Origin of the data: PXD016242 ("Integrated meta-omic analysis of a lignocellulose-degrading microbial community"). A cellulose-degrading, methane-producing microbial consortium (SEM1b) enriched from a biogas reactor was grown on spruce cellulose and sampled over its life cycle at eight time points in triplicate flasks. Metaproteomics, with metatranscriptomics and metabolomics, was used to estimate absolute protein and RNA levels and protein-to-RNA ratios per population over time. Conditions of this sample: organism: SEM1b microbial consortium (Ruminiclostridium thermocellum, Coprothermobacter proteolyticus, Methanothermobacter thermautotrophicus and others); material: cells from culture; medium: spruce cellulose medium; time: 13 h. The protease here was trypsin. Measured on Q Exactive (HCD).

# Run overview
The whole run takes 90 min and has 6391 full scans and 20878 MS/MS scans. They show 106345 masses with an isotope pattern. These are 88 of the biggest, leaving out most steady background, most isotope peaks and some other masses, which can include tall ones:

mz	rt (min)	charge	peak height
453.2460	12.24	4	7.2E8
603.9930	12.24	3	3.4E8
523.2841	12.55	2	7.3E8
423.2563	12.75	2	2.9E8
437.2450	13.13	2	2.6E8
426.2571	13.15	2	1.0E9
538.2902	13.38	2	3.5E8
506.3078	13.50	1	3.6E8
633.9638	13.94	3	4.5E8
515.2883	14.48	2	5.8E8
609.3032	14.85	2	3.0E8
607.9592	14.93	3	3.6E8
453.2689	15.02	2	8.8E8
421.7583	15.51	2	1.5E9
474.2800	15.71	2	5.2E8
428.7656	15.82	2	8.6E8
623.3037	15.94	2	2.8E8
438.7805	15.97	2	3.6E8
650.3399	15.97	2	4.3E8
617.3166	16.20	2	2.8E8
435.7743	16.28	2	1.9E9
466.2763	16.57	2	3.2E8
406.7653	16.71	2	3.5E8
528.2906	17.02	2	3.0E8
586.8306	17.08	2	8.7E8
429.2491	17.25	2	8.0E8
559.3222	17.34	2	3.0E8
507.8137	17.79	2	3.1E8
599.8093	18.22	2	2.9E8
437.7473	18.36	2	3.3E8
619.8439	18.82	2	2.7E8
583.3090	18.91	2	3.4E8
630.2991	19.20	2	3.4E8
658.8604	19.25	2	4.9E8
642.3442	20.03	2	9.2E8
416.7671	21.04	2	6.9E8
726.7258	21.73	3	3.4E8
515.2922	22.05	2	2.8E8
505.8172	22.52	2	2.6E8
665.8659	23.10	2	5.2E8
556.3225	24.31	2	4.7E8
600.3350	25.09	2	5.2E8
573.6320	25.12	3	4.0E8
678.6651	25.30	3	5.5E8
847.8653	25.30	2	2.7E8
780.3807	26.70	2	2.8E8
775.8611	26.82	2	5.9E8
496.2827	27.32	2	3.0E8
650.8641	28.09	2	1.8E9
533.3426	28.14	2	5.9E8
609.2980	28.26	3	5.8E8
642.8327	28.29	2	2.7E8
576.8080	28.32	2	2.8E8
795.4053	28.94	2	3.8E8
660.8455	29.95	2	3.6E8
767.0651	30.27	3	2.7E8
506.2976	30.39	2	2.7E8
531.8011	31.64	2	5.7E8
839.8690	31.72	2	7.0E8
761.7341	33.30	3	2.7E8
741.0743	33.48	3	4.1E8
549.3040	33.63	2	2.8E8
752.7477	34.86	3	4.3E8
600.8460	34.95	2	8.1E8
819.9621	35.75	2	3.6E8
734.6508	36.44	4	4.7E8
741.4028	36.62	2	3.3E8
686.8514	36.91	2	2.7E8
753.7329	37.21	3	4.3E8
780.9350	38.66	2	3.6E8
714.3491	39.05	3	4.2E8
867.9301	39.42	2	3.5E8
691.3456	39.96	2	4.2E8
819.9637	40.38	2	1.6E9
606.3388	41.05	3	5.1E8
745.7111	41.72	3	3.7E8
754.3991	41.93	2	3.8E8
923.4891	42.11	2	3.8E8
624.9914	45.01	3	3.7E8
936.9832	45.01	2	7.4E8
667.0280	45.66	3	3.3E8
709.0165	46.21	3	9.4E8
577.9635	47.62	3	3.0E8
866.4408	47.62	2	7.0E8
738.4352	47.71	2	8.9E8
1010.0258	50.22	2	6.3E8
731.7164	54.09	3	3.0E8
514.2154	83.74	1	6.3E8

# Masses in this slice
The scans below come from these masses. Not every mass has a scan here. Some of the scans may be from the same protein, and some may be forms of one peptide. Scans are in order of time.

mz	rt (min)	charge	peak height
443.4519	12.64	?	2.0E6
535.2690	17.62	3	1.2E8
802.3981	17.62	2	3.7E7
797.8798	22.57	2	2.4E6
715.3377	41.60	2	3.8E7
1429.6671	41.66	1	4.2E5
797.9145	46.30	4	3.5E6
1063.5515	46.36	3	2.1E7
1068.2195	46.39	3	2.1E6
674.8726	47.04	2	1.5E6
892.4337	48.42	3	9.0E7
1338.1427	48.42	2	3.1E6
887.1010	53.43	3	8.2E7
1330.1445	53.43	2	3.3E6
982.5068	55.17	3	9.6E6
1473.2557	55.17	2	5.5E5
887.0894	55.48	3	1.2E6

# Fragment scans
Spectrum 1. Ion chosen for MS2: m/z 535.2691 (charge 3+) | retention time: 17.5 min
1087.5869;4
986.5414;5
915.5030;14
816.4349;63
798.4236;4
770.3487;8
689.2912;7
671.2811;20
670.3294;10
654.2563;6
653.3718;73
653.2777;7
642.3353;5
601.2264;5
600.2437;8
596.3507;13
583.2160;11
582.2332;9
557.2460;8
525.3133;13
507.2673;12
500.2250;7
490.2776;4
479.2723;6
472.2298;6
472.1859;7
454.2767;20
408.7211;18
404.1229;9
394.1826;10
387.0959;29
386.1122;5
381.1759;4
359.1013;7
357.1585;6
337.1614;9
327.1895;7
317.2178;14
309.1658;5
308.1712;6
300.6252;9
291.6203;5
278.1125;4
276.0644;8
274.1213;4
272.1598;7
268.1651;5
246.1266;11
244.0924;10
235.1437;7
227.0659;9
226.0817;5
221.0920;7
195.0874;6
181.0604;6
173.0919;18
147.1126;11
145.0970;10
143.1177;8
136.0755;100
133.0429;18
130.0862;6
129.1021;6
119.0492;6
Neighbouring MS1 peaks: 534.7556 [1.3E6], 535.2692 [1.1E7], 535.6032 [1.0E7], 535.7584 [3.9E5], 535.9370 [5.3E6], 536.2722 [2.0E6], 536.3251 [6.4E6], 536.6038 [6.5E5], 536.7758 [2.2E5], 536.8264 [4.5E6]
Match: QDC(cam)ITAVYGAAHGIK (near certain)
From: Pyrophosphate--fructose 6-phosphate 1-phosphotransferase (pfp, A3DCA6, Acetivibrio thermocellus)
Identified fragments:
* 129.1021 = y1-H2O
* 130.0862 = y1-NH3
* 133.0429 = imm. C(cam)
* 136.0755 = imm. Y
* 145.0970 = internal TA-CO
* 147.1126 = y1
* 173.0919 = internal TA
* 195.0874 = internal HG
* 221.0920 = internal YG
* 226.0817 = b2-H2O
* 227.0659 = b2-NH3
* 244.0924 = b2
* 246.1266 = internal C(cam)I-CO
* 272.1598 = internal TAV
* 274.1213 = internal C(cam)I
* 276.0644 = internal DC(cam)
* 308.1712 = internal HGI
* 317.2178 = y3
* 327.1895 = y7^2+
* 337.1614 = internal GAAH
* 386.1122 = b3-H2O
* 387.0959 = b3-NH3
* 404.1229 = b3
* 408.7211 = y8^2+
* 454.2767 = y4
* 525.3133 = y5
* 596.3507 = y6
* 600.2437 = b5-H2O
* 601.2264 = b5-NH3
* 653.3718 = y7
* 671.2811 = b6-H2O
* 689.2912 = b6
* 770.3487 = b7-H2O
* 816.4349 = y8
* 915.5030 = y9
* 986.5414 = y10
* 1087.5869 = y11

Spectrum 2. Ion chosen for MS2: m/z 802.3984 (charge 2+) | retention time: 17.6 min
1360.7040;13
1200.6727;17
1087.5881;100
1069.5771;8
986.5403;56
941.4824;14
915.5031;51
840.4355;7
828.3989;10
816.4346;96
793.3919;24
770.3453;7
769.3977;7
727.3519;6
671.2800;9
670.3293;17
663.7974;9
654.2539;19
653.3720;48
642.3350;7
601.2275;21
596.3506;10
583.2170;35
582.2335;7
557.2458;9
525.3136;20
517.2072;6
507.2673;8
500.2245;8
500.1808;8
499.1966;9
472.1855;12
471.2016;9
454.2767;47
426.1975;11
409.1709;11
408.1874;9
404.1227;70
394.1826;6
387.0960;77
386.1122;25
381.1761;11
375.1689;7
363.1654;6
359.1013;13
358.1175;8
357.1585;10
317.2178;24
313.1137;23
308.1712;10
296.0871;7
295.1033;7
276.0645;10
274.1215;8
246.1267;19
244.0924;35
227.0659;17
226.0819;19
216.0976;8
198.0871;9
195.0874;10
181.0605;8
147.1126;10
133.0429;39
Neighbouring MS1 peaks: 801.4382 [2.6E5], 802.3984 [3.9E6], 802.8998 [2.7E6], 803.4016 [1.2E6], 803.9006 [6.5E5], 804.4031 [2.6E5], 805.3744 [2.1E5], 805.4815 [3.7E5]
Same neutral mass as scan 1, in a different charge state and at about the same time. Recurring here: scan 1's y4, y5, y6, y7, y8, y9, y10 and y11.
Match: QDC(cam)ITAVYGAAHGIK (near certain)
From: Pyrophosphate--fructose 6-phosphate 1-phosphotransferase (pfp, A3DCA6, Acetivibrio thermocellus)
Identified fragments:
* 133.0429 = imm. C(cam)
* 147.1126 = y1
* 195.0874 = internal HG
* 216.0976 = a2
* 226.0819 = b2-H2O
* 227.0659 = b2-NH3
* 244.0924 = b2
* 246.1267 = internal C(cam)I-CO
* 274.1215 = internal C(cam)I
* 276.0645 = internal DC(cam)
* 308.1712 = internal HGI
* 317.2178 = y3
* 357.1585 = internal C(cam)IT-H2O
* 363.1654 = internal YGAA
* 375.1689 = internal C(cam)IT
* 386.1122 = b3-H2O
* 387.0960 = b3-NH3
* 404.1227 = b3
* 454.2767 = y4
* 499.1966 = b4-H2O
* 500.1808 = b4-NH3
* 517.2072 = b4
* 525.3136 = y5
* 596.3506 = y6
* 601.2275 = b5-NH3
* 653.3720 = y7
* 663.7974 = b13-H2O^2+
* 671.2800 = b6-H2O
* 770.3453 = b7-H2O
* 793.3919 = precursor-H2O^2+
* 816.4346 = y8
* 915.5031 = y9
* 986.5403 = y10
* 1069.5771 = y11-H2O
* 1087.5881 = y11
* 1200.6727 = y12
* 1360.7040 = y13

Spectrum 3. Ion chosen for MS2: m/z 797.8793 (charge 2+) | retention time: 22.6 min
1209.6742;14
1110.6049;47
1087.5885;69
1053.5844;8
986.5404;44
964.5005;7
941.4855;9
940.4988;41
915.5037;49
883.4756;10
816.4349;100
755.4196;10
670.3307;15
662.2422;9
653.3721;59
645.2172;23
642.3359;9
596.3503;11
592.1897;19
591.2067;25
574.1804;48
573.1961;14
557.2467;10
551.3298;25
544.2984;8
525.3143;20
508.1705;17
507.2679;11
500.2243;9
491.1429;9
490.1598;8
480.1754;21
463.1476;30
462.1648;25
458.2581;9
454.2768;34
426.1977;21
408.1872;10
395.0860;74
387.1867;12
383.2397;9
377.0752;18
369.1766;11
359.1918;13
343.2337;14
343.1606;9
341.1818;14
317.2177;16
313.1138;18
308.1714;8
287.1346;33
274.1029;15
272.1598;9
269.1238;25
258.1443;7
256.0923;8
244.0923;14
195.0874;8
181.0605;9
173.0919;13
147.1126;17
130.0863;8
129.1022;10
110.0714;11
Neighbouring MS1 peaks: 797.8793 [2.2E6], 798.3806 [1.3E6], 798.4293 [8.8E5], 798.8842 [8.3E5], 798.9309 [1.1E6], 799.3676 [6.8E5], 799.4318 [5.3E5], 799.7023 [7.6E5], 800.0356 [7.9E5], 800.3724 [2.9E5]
Compared with scan 2, this peptide measures about 9.04 Da lighter. The peaks in common include that scan's y4, y5, y6, y7, y8, y9, y10 and y11. Moved by the same mass: that scan's b3 to 395.0860, b4 to 508.1705.
Match: QDC(triox)ITAVYGAAHGIK (very likely)
From: Pyrophosphate--fructose 6-phosphate 1-phosphotransferase (pfp, A3DCA6, Acetivibrio thermocellus)
Identified fragments:
* 110.0714 = imm. H
* 129.1022 = y1-H2O
* 130.0863 = y1-NH3
* 147.1126 = y1
* 173.0919 = internal TA
* 195.0874 = internal HG
* 244.0923 = b2
* 272.1598 = internal TAV
* 308.1714 = internal HGI
* 317.2177 = y3
* 377.0752 = b3-H2O
* 395.0860 = b3
* 454.2768 = y4
* 458.2581 = y9^2+
* 480.1754 = a4
* 490.1598 = b4-H2O
* 491.1429 = b4-NH3
* 508.1705 = b4
* 525.3143 = y5
* 544.2984 = y11^2+
* 591.2067 = b5-H2O
* 592.1897 = b5-NH3
* 596.3503 = y6
* 653.3721 = y7
* 662.2422 = b6-H2O
* 816.4349 = y8
* 915.5037 = y9
* 986.5404 = y10
* 1087.5885 = y11

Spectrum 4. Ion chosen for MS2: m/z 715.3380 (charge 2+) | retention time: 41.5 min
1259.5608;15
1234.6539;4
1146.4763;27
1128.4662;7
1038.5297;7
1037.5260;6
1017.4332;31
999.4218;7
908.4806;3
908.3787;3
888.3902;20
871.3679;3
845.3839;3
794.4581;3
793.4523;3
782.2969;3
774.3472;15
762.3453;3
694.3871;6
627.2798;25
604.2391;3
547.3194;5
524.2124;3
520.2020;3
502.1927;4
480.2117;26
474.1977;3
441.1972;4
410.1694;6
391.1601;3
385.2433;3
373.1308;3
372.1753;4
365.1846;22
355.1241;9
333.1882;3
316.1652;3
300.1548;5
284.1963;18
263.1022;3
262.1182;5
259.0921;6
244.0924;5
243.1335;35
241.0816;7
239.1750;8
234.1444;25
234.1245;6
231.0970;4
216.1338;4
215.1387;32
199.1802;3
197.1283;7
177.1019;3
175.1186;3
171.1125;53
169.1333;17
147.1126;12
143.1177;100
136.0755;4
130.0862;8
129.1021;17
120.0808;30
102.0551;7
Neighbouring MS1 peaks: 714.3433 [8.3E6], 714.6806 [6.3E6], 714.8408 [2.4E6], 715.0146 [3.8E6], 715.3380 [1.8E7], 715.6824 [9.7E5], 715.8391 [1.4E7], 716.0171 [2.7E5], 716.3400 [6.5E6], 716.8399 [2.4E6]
Match: GILEENFFDMSK (near certain)
From: Pyrophosphate--fructose 6-phosphate 1-phosphotransferase (pfp, A3DCA6, Acetivibrio thermocellus)
Identified fragments:
* 102.0551 = imm. E
* 120.0808 = imm. F
* 129.1021 = y1-H2O
* 130.0862 = y1-NH3
* 143.1177 = a2
* 147.1126 = y1
* 171.1125 = b2
* 215.1387 = internal LE-CO
* 216.1338 = y2-H2O
* 231.0970 = internal EE-CO
* 234.1245 = internal NF-CO
* 234.1444 = y2
* 241.0816 = internal EE-H2O
* 243.1335 = internal LE
* 244.0924 = internal EN
* 259.0921 = internal EE
* 262.1182 = internal NF
* 263.1022 = internal FD
* 284.1963 = b3
* 365.1846 = y3
* 372.1753 = internal LEE
* 391.1601 = internal ENF
* 410.1694 = internal FFD
* 480.2117 = y4
* 520.2020 = internal EENF
* 524.2124 = internal NFFD
* 627.2798 = y5
* 774.3472 = y6
* 871.3679 = y7-NH3
* 888.3902 = y7
* 999.4218 = y8-H2O
* 1017.4332 = y8
* 1128.4662 = y9-H2O
* 1146.4763 = y9
* 1259.5608 = y10

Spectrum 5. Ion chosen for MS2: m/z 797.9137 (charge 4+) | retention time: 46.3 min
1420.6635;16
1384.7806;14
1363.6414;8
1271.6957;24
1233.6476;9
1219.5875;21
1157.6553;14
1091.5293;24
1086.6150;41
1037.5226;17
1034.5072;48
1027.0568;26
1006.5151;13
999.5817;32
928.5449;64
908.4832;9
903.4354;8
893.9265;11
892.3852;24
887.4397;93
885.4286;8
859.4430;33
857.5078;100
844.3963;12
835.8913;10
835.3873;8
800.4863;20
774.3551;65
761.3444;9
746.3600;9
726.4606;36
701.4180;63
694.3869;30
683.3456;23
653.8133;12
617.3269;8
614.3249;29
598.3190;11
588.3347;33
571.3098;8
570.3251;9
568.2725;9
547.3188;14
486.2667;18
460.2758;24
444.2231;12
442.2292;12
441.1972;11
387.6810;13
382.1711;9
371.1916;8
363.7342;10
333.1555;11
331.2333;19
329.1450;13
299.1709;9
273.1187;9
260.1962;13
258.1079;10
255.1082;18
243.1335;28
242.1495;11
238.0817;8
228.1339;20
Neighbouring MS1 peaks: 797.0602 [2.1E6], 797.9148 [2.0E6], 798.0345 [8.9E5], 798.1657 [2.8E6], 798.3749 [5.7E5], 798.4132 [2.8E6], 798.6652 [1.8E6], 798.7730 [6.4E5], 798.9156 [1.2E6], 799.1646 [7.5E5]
Match: SRLEGAC(cam)IFGQSGGPTSVINASAAGVIQEALK (near certain)
From: Pyrophosphate--fructose 6-phosphate 1-phosphotransferase (pfp, A3DCA6, Acetivibrio thermocellus)
Identified fragments:
* 228.1339 = internal IN
* 242.1495 = internal IQ
* 243.1335 = internal LE
* 255.1082 = internal GQS-H2O
* 258.1079 = internal QE
* 260.1962 = y2
* 273.1187 = internal GQS
* 299.1709 = internal INA
* 329.1450 = internal QEA
* 331.2333 = y3
* 333.1555 = internal FGQ
* 371.1916 = internal IQE
* 387.6810 = b7^2+
* 442.2292 = internal IQEA
* 444.2231 = b8^2+
* 460.2758 = y4
* 486.2667 = b4
* 570.3251 = y5-H2O
* 571.3098 = y5-NH3
* 588.3347 = y5
* 614.3249 = b6
* 653.8133 = b12^2+
* 701.4180 = y6
* 746.3600 = a7
* 774.3551 = b7
* 800.4863 = y7
* 844.3963 = b17-H2O^2+
* 857.5078 = y8
* 859.4430 = a8
* 887.4397 = b8
* 893.9265 = b18-H2O^2+
* 928.5449 = y9
* 999.5817 = y10
* 1006.5151 = a9
* 1034.5072 = b9
* 1086.6150 = y11
* 1091.5293 = b10
* 1157.6553 = y12
* 1219.5875 = b11
* 1271.6957 = y13
* 1363.6414 = b13
* 1384.7806 = y14
* 1420.6635 = b14

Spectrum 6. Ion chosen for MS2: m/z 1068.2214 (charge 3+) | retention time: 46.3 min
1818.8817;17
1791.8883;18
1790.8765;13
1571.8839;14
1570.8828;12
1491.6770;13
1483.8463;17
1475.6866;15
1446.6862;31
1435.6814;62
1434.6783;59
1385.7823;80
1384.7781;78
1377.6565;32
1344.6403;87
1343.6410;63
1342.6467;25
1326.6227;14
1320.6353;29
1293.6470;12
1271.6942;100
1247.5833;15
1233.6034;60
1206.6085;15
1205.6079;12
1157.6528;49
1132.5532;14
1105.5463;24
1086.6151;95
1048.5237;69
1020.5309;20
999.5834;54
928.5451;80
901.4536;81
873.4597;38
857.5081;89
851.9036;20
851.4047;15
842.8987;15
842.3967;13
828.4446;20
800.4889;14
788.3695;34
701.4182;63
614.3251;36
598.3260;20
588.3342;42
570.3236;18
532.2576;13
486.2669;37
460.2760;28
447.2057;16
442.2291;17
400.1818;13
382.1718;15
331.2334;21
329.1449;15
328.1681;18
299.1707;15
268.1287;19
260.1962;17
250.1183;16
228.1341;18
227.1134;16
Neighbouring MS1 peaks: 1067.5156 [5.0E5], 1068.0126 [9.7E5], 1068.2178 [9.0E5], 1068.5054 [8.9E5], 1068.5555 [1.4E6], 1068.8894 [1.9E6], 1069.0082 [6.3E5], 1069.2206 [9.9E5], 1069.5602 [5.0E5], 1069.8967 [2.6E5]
Against scan 5, the neutral mass is about 14.02 Da heavier. Recurring here: that scan's y7, y8, y9, y10, y11, y12, y13 and y14. Shifted by that mass: scan 5's b7 to 788.3695, b8 to 901.4536, b9 to 1048.5237, b10 to 1105.5463, b11 to 1233.6034.
Match: SRLEGAC(pam)IFGQSGGPTSVINASAAGVIQEALK (likely)
From: Pyrophosphate--fructose 6-phosphate 1-phosphotransferase (pfp, A3DCA6, Acetivibrio thermocellus), if the peptide is right
Identified fragments:
* 227.1134 = b2-NH3
* 228.1341 = internal IN
* 260.1962 = y2
* 299.1707 = internal INA
* 329.1449 = internal QEA
* 331.2334 = y3
* 442.2291 = b8-H2O^2+
* 460.2760 = y4
* 486.2669 = b4
* 570.3236 = y5-H2O
* 588.3342 = y5
* 614.3251 = b6
* 701.4182 = y6
* 788.3695 = b7
* 800.4889 = y7
* 851.4047 = b17-H2O^2+
* 851.9036 = b17-NH3^2+
* 857.5081 = y8
* 873.4597 = a8
* 901.4536 = b8
* 928.5451 = y9
* 999.5834 = y10
* 1020.5309 = a9
* 1048.5237 = b9
* 1086.6151 = y11
* 1105.5463 = b10
* 1157.6528 = y12
* 1205.6079 = a11
* 1206.6085 = a11 13C
* 1233.6034 = b11
* 1271.6942 = y13
* 1320.6353 = b12
* 1377.6565 = b13
* 1384.7781 = y14
* 1385.7823 = y14 13C
* 1434.6783 = b14
* 1435.6814 = b14 13C
* 1483.8463 = y15
* 1570.8828 = y16
* 1571.8839 = y16 13C
* 1790.8765 = a18
* 1791.8883 = a18 13C
* 1818.8817 = b18

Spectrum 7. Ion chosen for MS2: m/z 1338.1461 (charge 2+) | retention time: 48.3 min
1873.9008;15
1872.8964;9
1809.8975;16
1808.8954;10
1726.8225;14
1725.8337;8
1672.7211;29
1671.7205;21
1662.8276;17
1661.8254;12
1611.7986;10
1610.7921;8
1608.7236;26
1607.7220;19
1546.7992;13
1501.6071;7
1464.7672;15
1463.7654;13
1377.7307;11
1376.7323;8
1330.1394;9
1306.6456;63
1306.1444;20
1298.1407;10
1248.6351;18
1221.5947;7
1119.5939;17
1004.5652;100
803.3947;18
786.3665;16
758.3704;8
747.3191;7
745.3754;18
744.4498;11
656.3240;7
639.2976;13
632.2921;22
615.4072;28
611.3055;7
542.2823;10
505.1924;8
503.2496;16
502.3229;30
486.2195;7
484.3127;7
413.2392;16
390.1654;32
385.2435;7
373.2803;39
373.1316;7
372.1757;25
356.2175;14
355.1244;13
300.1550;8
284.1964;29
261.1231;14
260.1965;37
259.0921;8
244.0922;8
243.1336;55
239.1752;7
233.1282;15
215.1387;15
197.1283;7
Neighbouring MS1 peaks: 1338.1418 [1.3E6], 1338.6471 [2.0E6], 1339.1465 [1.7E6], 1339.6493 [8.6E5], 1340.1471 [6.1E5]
Against scan 4, the neutral mass is about 1245.62 Da heavier. Recurring here: that scan's b3. Shifted by that mass: scan 4's y3 to 1610.7921 (y13 here), y4 to 1725.8337 (y14 here), y5 to 1872.8964 (y15 here).
Match: GILEENFFDM(ox)SKEDPYELELLK (near certain)
From: Pyrophosphate--fructose 6-phosphate 1-phosphotransferase (pfp, A3DCA6, Acetivibrio thermocellus)
Identified fragments:
* 215.1387 = internal LE-CO
* 233.1282 = internal PY-CO
* 243.1336 = internal LE
* 244.0922 = internal EN
* 259.0921 = internal EE
* 260.1965 = y2
* 261.1231 = internal PY
* 284.1964 = b3
* 356.2175 = internal ILE
* 372.1757 = internal LEE
* 373.2803 = y3
* 385.2435 = a4
* 390.1654 = internal PYE
* 413.2392 = b4
* 484.3127 = y4-H2O
* 486.2195 = internal LEEN
* 502.3229 = y4
* 503.2496 = internal PYEL
* 505.1924 = internal EDPY
* 542.2823 = b5
* 615.4072 = y5
* 632.2921 = internal PYELE
* 639.2976 = b6-NH3
* 656.3240 = b6
* 744.4498 = y6
* 745.3754 = internal PYELEL
* 786.3665 = b7-NH3
* 803.3947 = b7
* 1004.5652 = y8
* 1119.5939 = y9
* 1248.6351 = y10
* 1306.1444 = precursor-CH4SO^2+
* 1376.7323 = y11
* 1377.7307 = y11 13C
* 1463.7654 = y12
* 1464.7672 = y12 13C
* 1546.7992 = y13-CH4SO
* 1607.7220 = b14-CH4SO
* 1608.7236 = b14-CH4SO 13C
* 1610.7921 = y13
* 1611.7986 = y13 13C
* 1661.8254 = y14-CH4SO
* 1662.8276 = y14-CH4SO 13C
* 1671.7205 = b14
* 1672.7211 = b14 13C
* 1725.8337 = y14
* 1726.8225 = y14 13C
* 1808.8954 = y15-CH4SO
* 1809.8975 = y15-CH4SO 13C
* 1872.8964 = y15
* 1873.9008 = y15 13C

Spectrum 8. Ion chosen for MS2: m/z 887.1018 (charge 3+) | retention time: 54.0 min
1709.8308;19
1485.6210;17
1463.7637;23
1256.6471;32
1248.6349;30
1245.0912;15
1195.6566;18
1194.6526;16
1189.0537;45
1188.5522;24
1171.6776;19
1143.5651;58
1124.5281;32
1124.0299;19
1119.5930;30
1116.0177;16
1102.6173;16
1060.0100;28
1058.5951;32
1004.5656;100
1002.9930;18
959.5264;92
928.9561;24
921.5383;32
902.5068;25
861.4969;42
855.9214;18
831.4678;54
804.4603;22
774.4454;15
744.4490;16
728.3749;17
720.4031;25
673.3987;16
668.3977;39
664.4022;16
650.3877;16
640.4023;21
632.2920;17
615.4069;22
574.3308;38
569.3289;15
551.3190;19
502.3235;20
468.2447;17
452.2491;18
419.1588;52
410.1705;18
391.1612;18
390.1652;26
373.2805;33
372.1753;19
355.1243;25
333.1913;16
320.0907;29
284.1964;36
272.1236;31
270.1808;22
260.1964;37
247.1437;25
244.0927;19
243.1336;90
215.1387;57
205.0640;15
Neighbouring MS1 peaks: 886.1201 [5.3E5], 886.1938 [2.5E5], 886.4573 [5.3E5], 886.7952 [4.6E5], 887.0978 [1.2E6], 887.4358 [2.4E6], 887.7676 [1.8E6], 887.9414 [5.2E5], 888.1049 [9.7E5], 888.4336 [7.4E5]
Relative to scan 7, the neutral mass is about 15.99 Da lighter. Recurring here: scan 7's y3, y4, y5, y6, y8, y9, y10 and y12. Shifted by that mass: that scan's y14 to 1709.8308.
Match: GILEENFFDMSKEDPYELELLK (near certain)
From: Pyrophosphate--fructose 6-phosphate 1-phosphotransferase (pfp, A3DCA6, Acetivibrio thermocellus)
Identified fragments:
* 260.1964 = y2
* 284.1964 = b3
* 372.1753 = internal LEE
* 373.2805 = y3
* 390.1652 = internal PYE
* 391.1612 = internal ENF
* 410.1705 = internal FFD
* 502.3235 = y4
* 615.4069 = y5
* 632.2920 = internal PYELE
* 744.4490 = y6
* 928.9561 = y15^2+
* 1004.5656 = y8
* 1119.5930 = y9
* 1124.0299 = y18^2+
* 1124.5281 = y18^2+ 13C
* 1188.5522 = y19^2+
* 1189.0537 = y19^2+ 13C
* 1245.0912 = y20^2+
* 1248.6349 = y10
* 1463.7637 = y12
* 1709.8308 = y14

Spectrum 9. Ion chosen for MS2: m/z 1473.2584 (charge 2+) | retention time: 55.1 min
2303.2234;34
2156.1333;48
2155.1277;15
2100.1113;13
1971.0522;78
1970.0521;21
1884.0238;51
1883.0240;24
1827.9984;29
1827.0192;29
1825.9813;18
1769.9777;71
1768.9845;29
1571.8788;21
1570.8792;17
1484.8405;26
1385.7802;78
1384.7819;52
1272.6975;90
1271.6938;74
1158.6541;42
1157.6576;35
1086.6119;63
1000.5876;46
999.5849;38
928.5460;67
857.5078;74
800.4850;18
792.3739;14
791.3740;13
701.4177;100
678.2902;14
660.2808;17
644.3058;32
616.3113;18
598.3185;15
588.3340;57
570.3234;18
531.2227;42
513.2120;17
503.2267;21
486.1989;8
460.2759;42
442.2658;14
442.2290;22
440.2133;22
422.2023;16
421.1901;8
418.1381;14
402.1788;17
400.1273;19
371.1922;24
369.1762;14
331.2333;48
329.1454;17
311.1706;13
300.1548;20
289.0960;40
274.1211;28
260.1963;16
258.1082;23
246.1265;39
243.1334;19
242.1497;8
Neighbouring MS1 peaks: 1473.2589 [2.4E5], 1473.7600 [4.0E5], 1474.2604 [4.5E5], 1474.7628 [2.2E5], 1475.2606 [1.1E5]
Relative to scan 5, this peptide measures about 243.12 Da lighter. The peaks in common include that scan's y7, y8, y9, y10, y11, y12, y13 and y14. Moved by the same mass: that scan's b6 to 371.1922 (b4 here), b7 to 531.2227 (b5 here), b8 to 644.3058 (b6 here), b9 to 791.3740 (b7 here).
Match: LEGAC(cam)IFGQSGGPTSVINASAAGVIQEALK (near certain)
From: Pyrophosphate--fructose 6-phosphate 1-phosphotransferase (pfp, A3DCA6, Acetivibrio thermocellus)
Identified fragments:
* 242.1497 = internal IQ
* 243.1334 = b2
* 246.1265 = internal C(cam)I-CO
* 258.1082 = internal QE
* 260.1963 = y2
* 274.1211 = internal C(cam)I
* 289.0960 = internal GAC(cam)
* 300.1548 = b3
* 329.1454 = internal QEA
* 331.2333 = y3
* 371.1922 = b4
* 402.1788 = internal GAC(cam)I
* 418.1381 = internal EGAC(cam)
* 421.1901 = internal C(cam)IF
* 442.2290 = internal IQEA
* 442.2658 = y4-H2O
* 460.2759 = y4
* 503.2267 = a5
* 513.2120 = b5-H2O
* 531.2227 = b5
* 570.3234 = y5-H2O
* 588.3340 = y5
* 616.3113 = a6
* 644.3058 = b6
* 701.4177 = y6
* 791.3740 = b7
* 800.4850 = y7
* 857.5078 = y8
* 928.5460 = y9
* 999.5849 = y10
* 1000.5876 = y10 13C
* 1086.6119 = y11
* 1157.6576 = y12
* 1158.6541 = y12 13C
* 1271.6938 = y13
* 1272.6975 = y13 13C
* 1384.7819 = y14
* 1385.7802 = y14 13C
* 1570.8792 = y16
* 1571.8788 = y16 13C
* 1768.9845 = y18
* 1883.0240 = y20
* 1884.0238 = y20 13C
* 1970.0521 = y21
* 2155.1277 = y23

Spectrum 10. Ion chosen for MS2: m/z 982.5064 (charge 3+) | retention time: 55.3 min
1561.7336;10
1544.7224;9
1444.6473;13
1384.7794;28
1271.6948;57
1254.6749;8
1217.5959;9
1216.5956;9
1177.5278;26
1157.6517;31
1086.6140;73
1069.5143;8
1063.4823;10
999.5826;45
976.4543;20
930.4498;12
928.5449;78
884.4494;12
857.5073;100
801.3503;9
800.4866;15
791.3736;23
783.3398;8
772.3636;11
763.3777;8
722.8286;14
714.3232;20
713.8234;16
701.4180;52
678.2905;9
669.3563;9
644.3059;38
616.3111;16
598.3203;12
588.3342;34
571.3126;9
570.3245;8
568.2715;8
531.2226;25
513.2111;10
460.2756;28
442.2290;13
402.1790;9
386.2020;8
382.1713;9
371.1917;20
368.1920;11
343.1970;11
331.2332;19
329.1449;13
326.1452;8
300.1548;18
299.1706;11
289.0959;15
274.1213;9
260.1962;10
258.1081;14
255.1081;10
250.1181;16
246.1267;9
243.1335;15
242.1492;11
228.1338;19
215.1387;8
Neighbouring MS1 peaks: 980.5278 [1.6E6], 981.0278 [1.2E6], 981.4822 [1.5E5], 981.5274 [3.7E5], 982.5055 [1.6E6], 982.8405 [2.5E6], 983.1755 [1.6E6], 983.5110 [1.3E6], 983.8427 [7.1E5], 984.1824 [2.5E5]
Same neutral mass as scan 9, in a different charge state and at about the same time. Shared peaks include scan 9's y7, y8, y9, y10, y11, y12, y13 and y14.
Match: LEGAC(cam)IFGQSGGPTSVINASAAGVIQEALK (near certain)
From: Pyrophosphate--fructose 6-phosphate 1-phosphotransferase (pfp, A3DCA6, Acetivibrio thermocellus)
Identified fragments:
* 215.1387 = a2
* 228.1338 = internal IN
* 242.1492 = internal IQ
* 243.1335 = b2
* 246.1267 = internal C(cam)I-CO
* 258.1081 = internal QE
* 260.1962 = y2
* 274.1213 = internal C(cam)I
* 289.0959 = internal GAC(cam)
* 299.1706 = internal INA
* 300.1548 = b3
* 329.1449 = internal QEA
* 331.2332 = y3
* 343.1970 = a4
* 371.1917 = b4
* 386.2020 = internal INAS
* 402.1790 = internal GAC(cam)I
* 442.2290 = internal IQEA
* 460.2756 = y4
* 513.2111 = b5-H2O
* 531.2226 = b5
* 570.3245 = y5-H2O
* 571.3126 = y5-NH3
* 588.3342 = y5
* 616.3111 = a6
* 644.3059 = b6
* 701.4180 = y6
* 763.3777 = a7
* 791.3736 = b7
* 800.4866 = y7
* 857.5073 = y8
* 928.5449 = y9
* 976.4543 = b9
* 999.5826 = y10
* 1063.4823 = b10
* 1086.6140 = y11
* 1157.6517 = y12
* 1177.5278 = b12
* 1254.6749 = y13-NH3
* 1271.6948 = y13
* 1384.7794 = y14
* 1444.6473 = b15-H2O
* 1561.7336 = b16

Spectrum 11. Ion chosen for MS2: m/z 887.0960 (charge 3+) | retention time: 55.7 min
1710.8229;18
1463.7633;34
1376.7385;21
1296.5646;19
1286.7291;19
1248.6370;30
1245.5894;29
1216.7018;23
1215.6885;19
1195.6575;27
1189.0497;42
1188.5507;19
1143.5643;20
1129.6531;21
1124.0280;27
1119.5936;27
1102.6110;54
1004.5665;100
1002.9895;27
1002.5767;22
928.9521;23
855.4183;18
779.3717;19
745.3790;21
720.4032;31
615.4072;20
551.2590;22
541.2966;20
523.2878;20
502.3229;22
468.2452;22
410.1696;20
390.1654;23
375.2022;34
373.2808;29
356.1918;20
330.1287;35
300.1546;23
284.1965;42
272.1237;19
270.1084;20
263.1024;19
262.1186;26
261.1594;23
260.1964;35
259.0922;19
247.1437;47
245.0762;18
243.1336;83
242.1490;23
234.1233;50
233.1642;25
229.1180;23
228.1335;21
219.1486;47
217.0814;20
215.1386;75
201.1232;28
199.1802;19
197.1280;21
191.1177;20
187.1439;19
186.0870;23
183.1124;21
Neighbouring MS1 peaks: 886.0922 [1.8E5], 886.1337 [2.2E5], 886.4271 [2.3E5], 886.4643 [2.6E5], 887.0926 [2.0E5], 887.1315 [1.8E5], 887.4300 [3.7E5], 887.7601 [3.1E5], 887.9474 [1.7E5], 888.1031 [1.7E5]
Same precursor as scan 8, but 2 min later. The peaks in common include scan 8's y5, y8, y9, y10, y12, y15^2+, y18^2+ and y19^2+.
Match: GILEENFFDMSKEDPYELELLK (near certain)
From: Pyrophosphate--fructose 6-phosphate 1-phosphotransferase (pfp, A3DCA6, Acetivibrio thermocellus)
Identified fragments:
* 187.1439 = y3^2+
* 260.1964 = y2
* 284.1965 = b3
* 373.2808 = y3
* 390.1654 = internal PYE
* 410.1696 = internal FFD
* 502.3229 = y4
* 615.4072 = y5
* 745.3790 = internal PYELEL
* 855.4183 = y14^2+
* 928.9521 = y15^2+
* 1004.5665 = y8
* 1119.5936 = y9
* 1124.0280 = y18^2+
* 1188.5507 = y19^2+
* 1189.0497 = y19^2+ 13C
* 1248.6370 = y10
* 1376.7385 = y11
* 1463.7633 = y12

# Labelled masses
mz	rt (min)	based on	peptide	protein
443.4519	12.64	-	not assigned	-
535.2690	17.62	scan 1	QDC(cam)ITAVYGAAHGIK	pfp
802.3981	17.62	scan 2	QDC(cam)ITAVYGAAHGIK	pfp
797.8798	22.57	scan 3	QDC(triox)ITAVYGAAHGIK	pfp
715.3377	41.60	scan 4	GILEENFFDMSK	pfp
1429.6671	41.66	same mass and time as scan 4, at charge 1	GILEENFFDMSK	pfp
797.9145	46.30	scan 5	SRLEGAC(cam)IFGQSGGPTSVINASAAGVIQEALK	pfp
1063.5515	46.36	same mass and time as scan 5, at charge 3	SRLEGAC(cam)IFGQSGGPTSVINASAAGVIQEALK	pfp
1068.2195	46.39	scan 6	SRLEGAC(pam)IFGQSGGPTSVINASAAGVIQEALK (uncertain)	pfp, if the peptide is right
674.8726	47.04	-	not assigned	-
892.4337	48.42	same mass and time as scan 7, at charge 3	GILEENFFDM(ox)SKEDPYELELLK	pfp
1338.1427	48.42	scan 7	GILEENFFDM(ox)SKEDPYELELLK	pfp
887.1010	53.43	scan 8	GILEENFFDMSKEDPYELELLK	pfp
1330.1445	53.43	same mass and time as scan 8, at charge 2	GILEENFFDMSKEDPYELELLK	pfp
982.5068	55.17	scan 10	LEGAC(cam)IFGQSGGPTSVINASAAGVIQEALK	pfp
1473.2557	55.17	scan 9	LEGAC(cam)IFGQSGGPTSVINASAAGVIQEALK	pfp
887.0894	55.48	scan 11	GILEENFFDMSKEDPYELELLK	pfp

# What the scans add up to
- Scans 1, 2, 3, 4, 5, 7, 8, 9, 10 and 11: 5 peptides of Pyrophosphate--fructose 6-phosphate 1-phosphotransferase (pfp, A3DCA6, Acetivibrio thermocellus). These scans cover residues 2-70 of its 415 residues. Scan 6 may belong here too.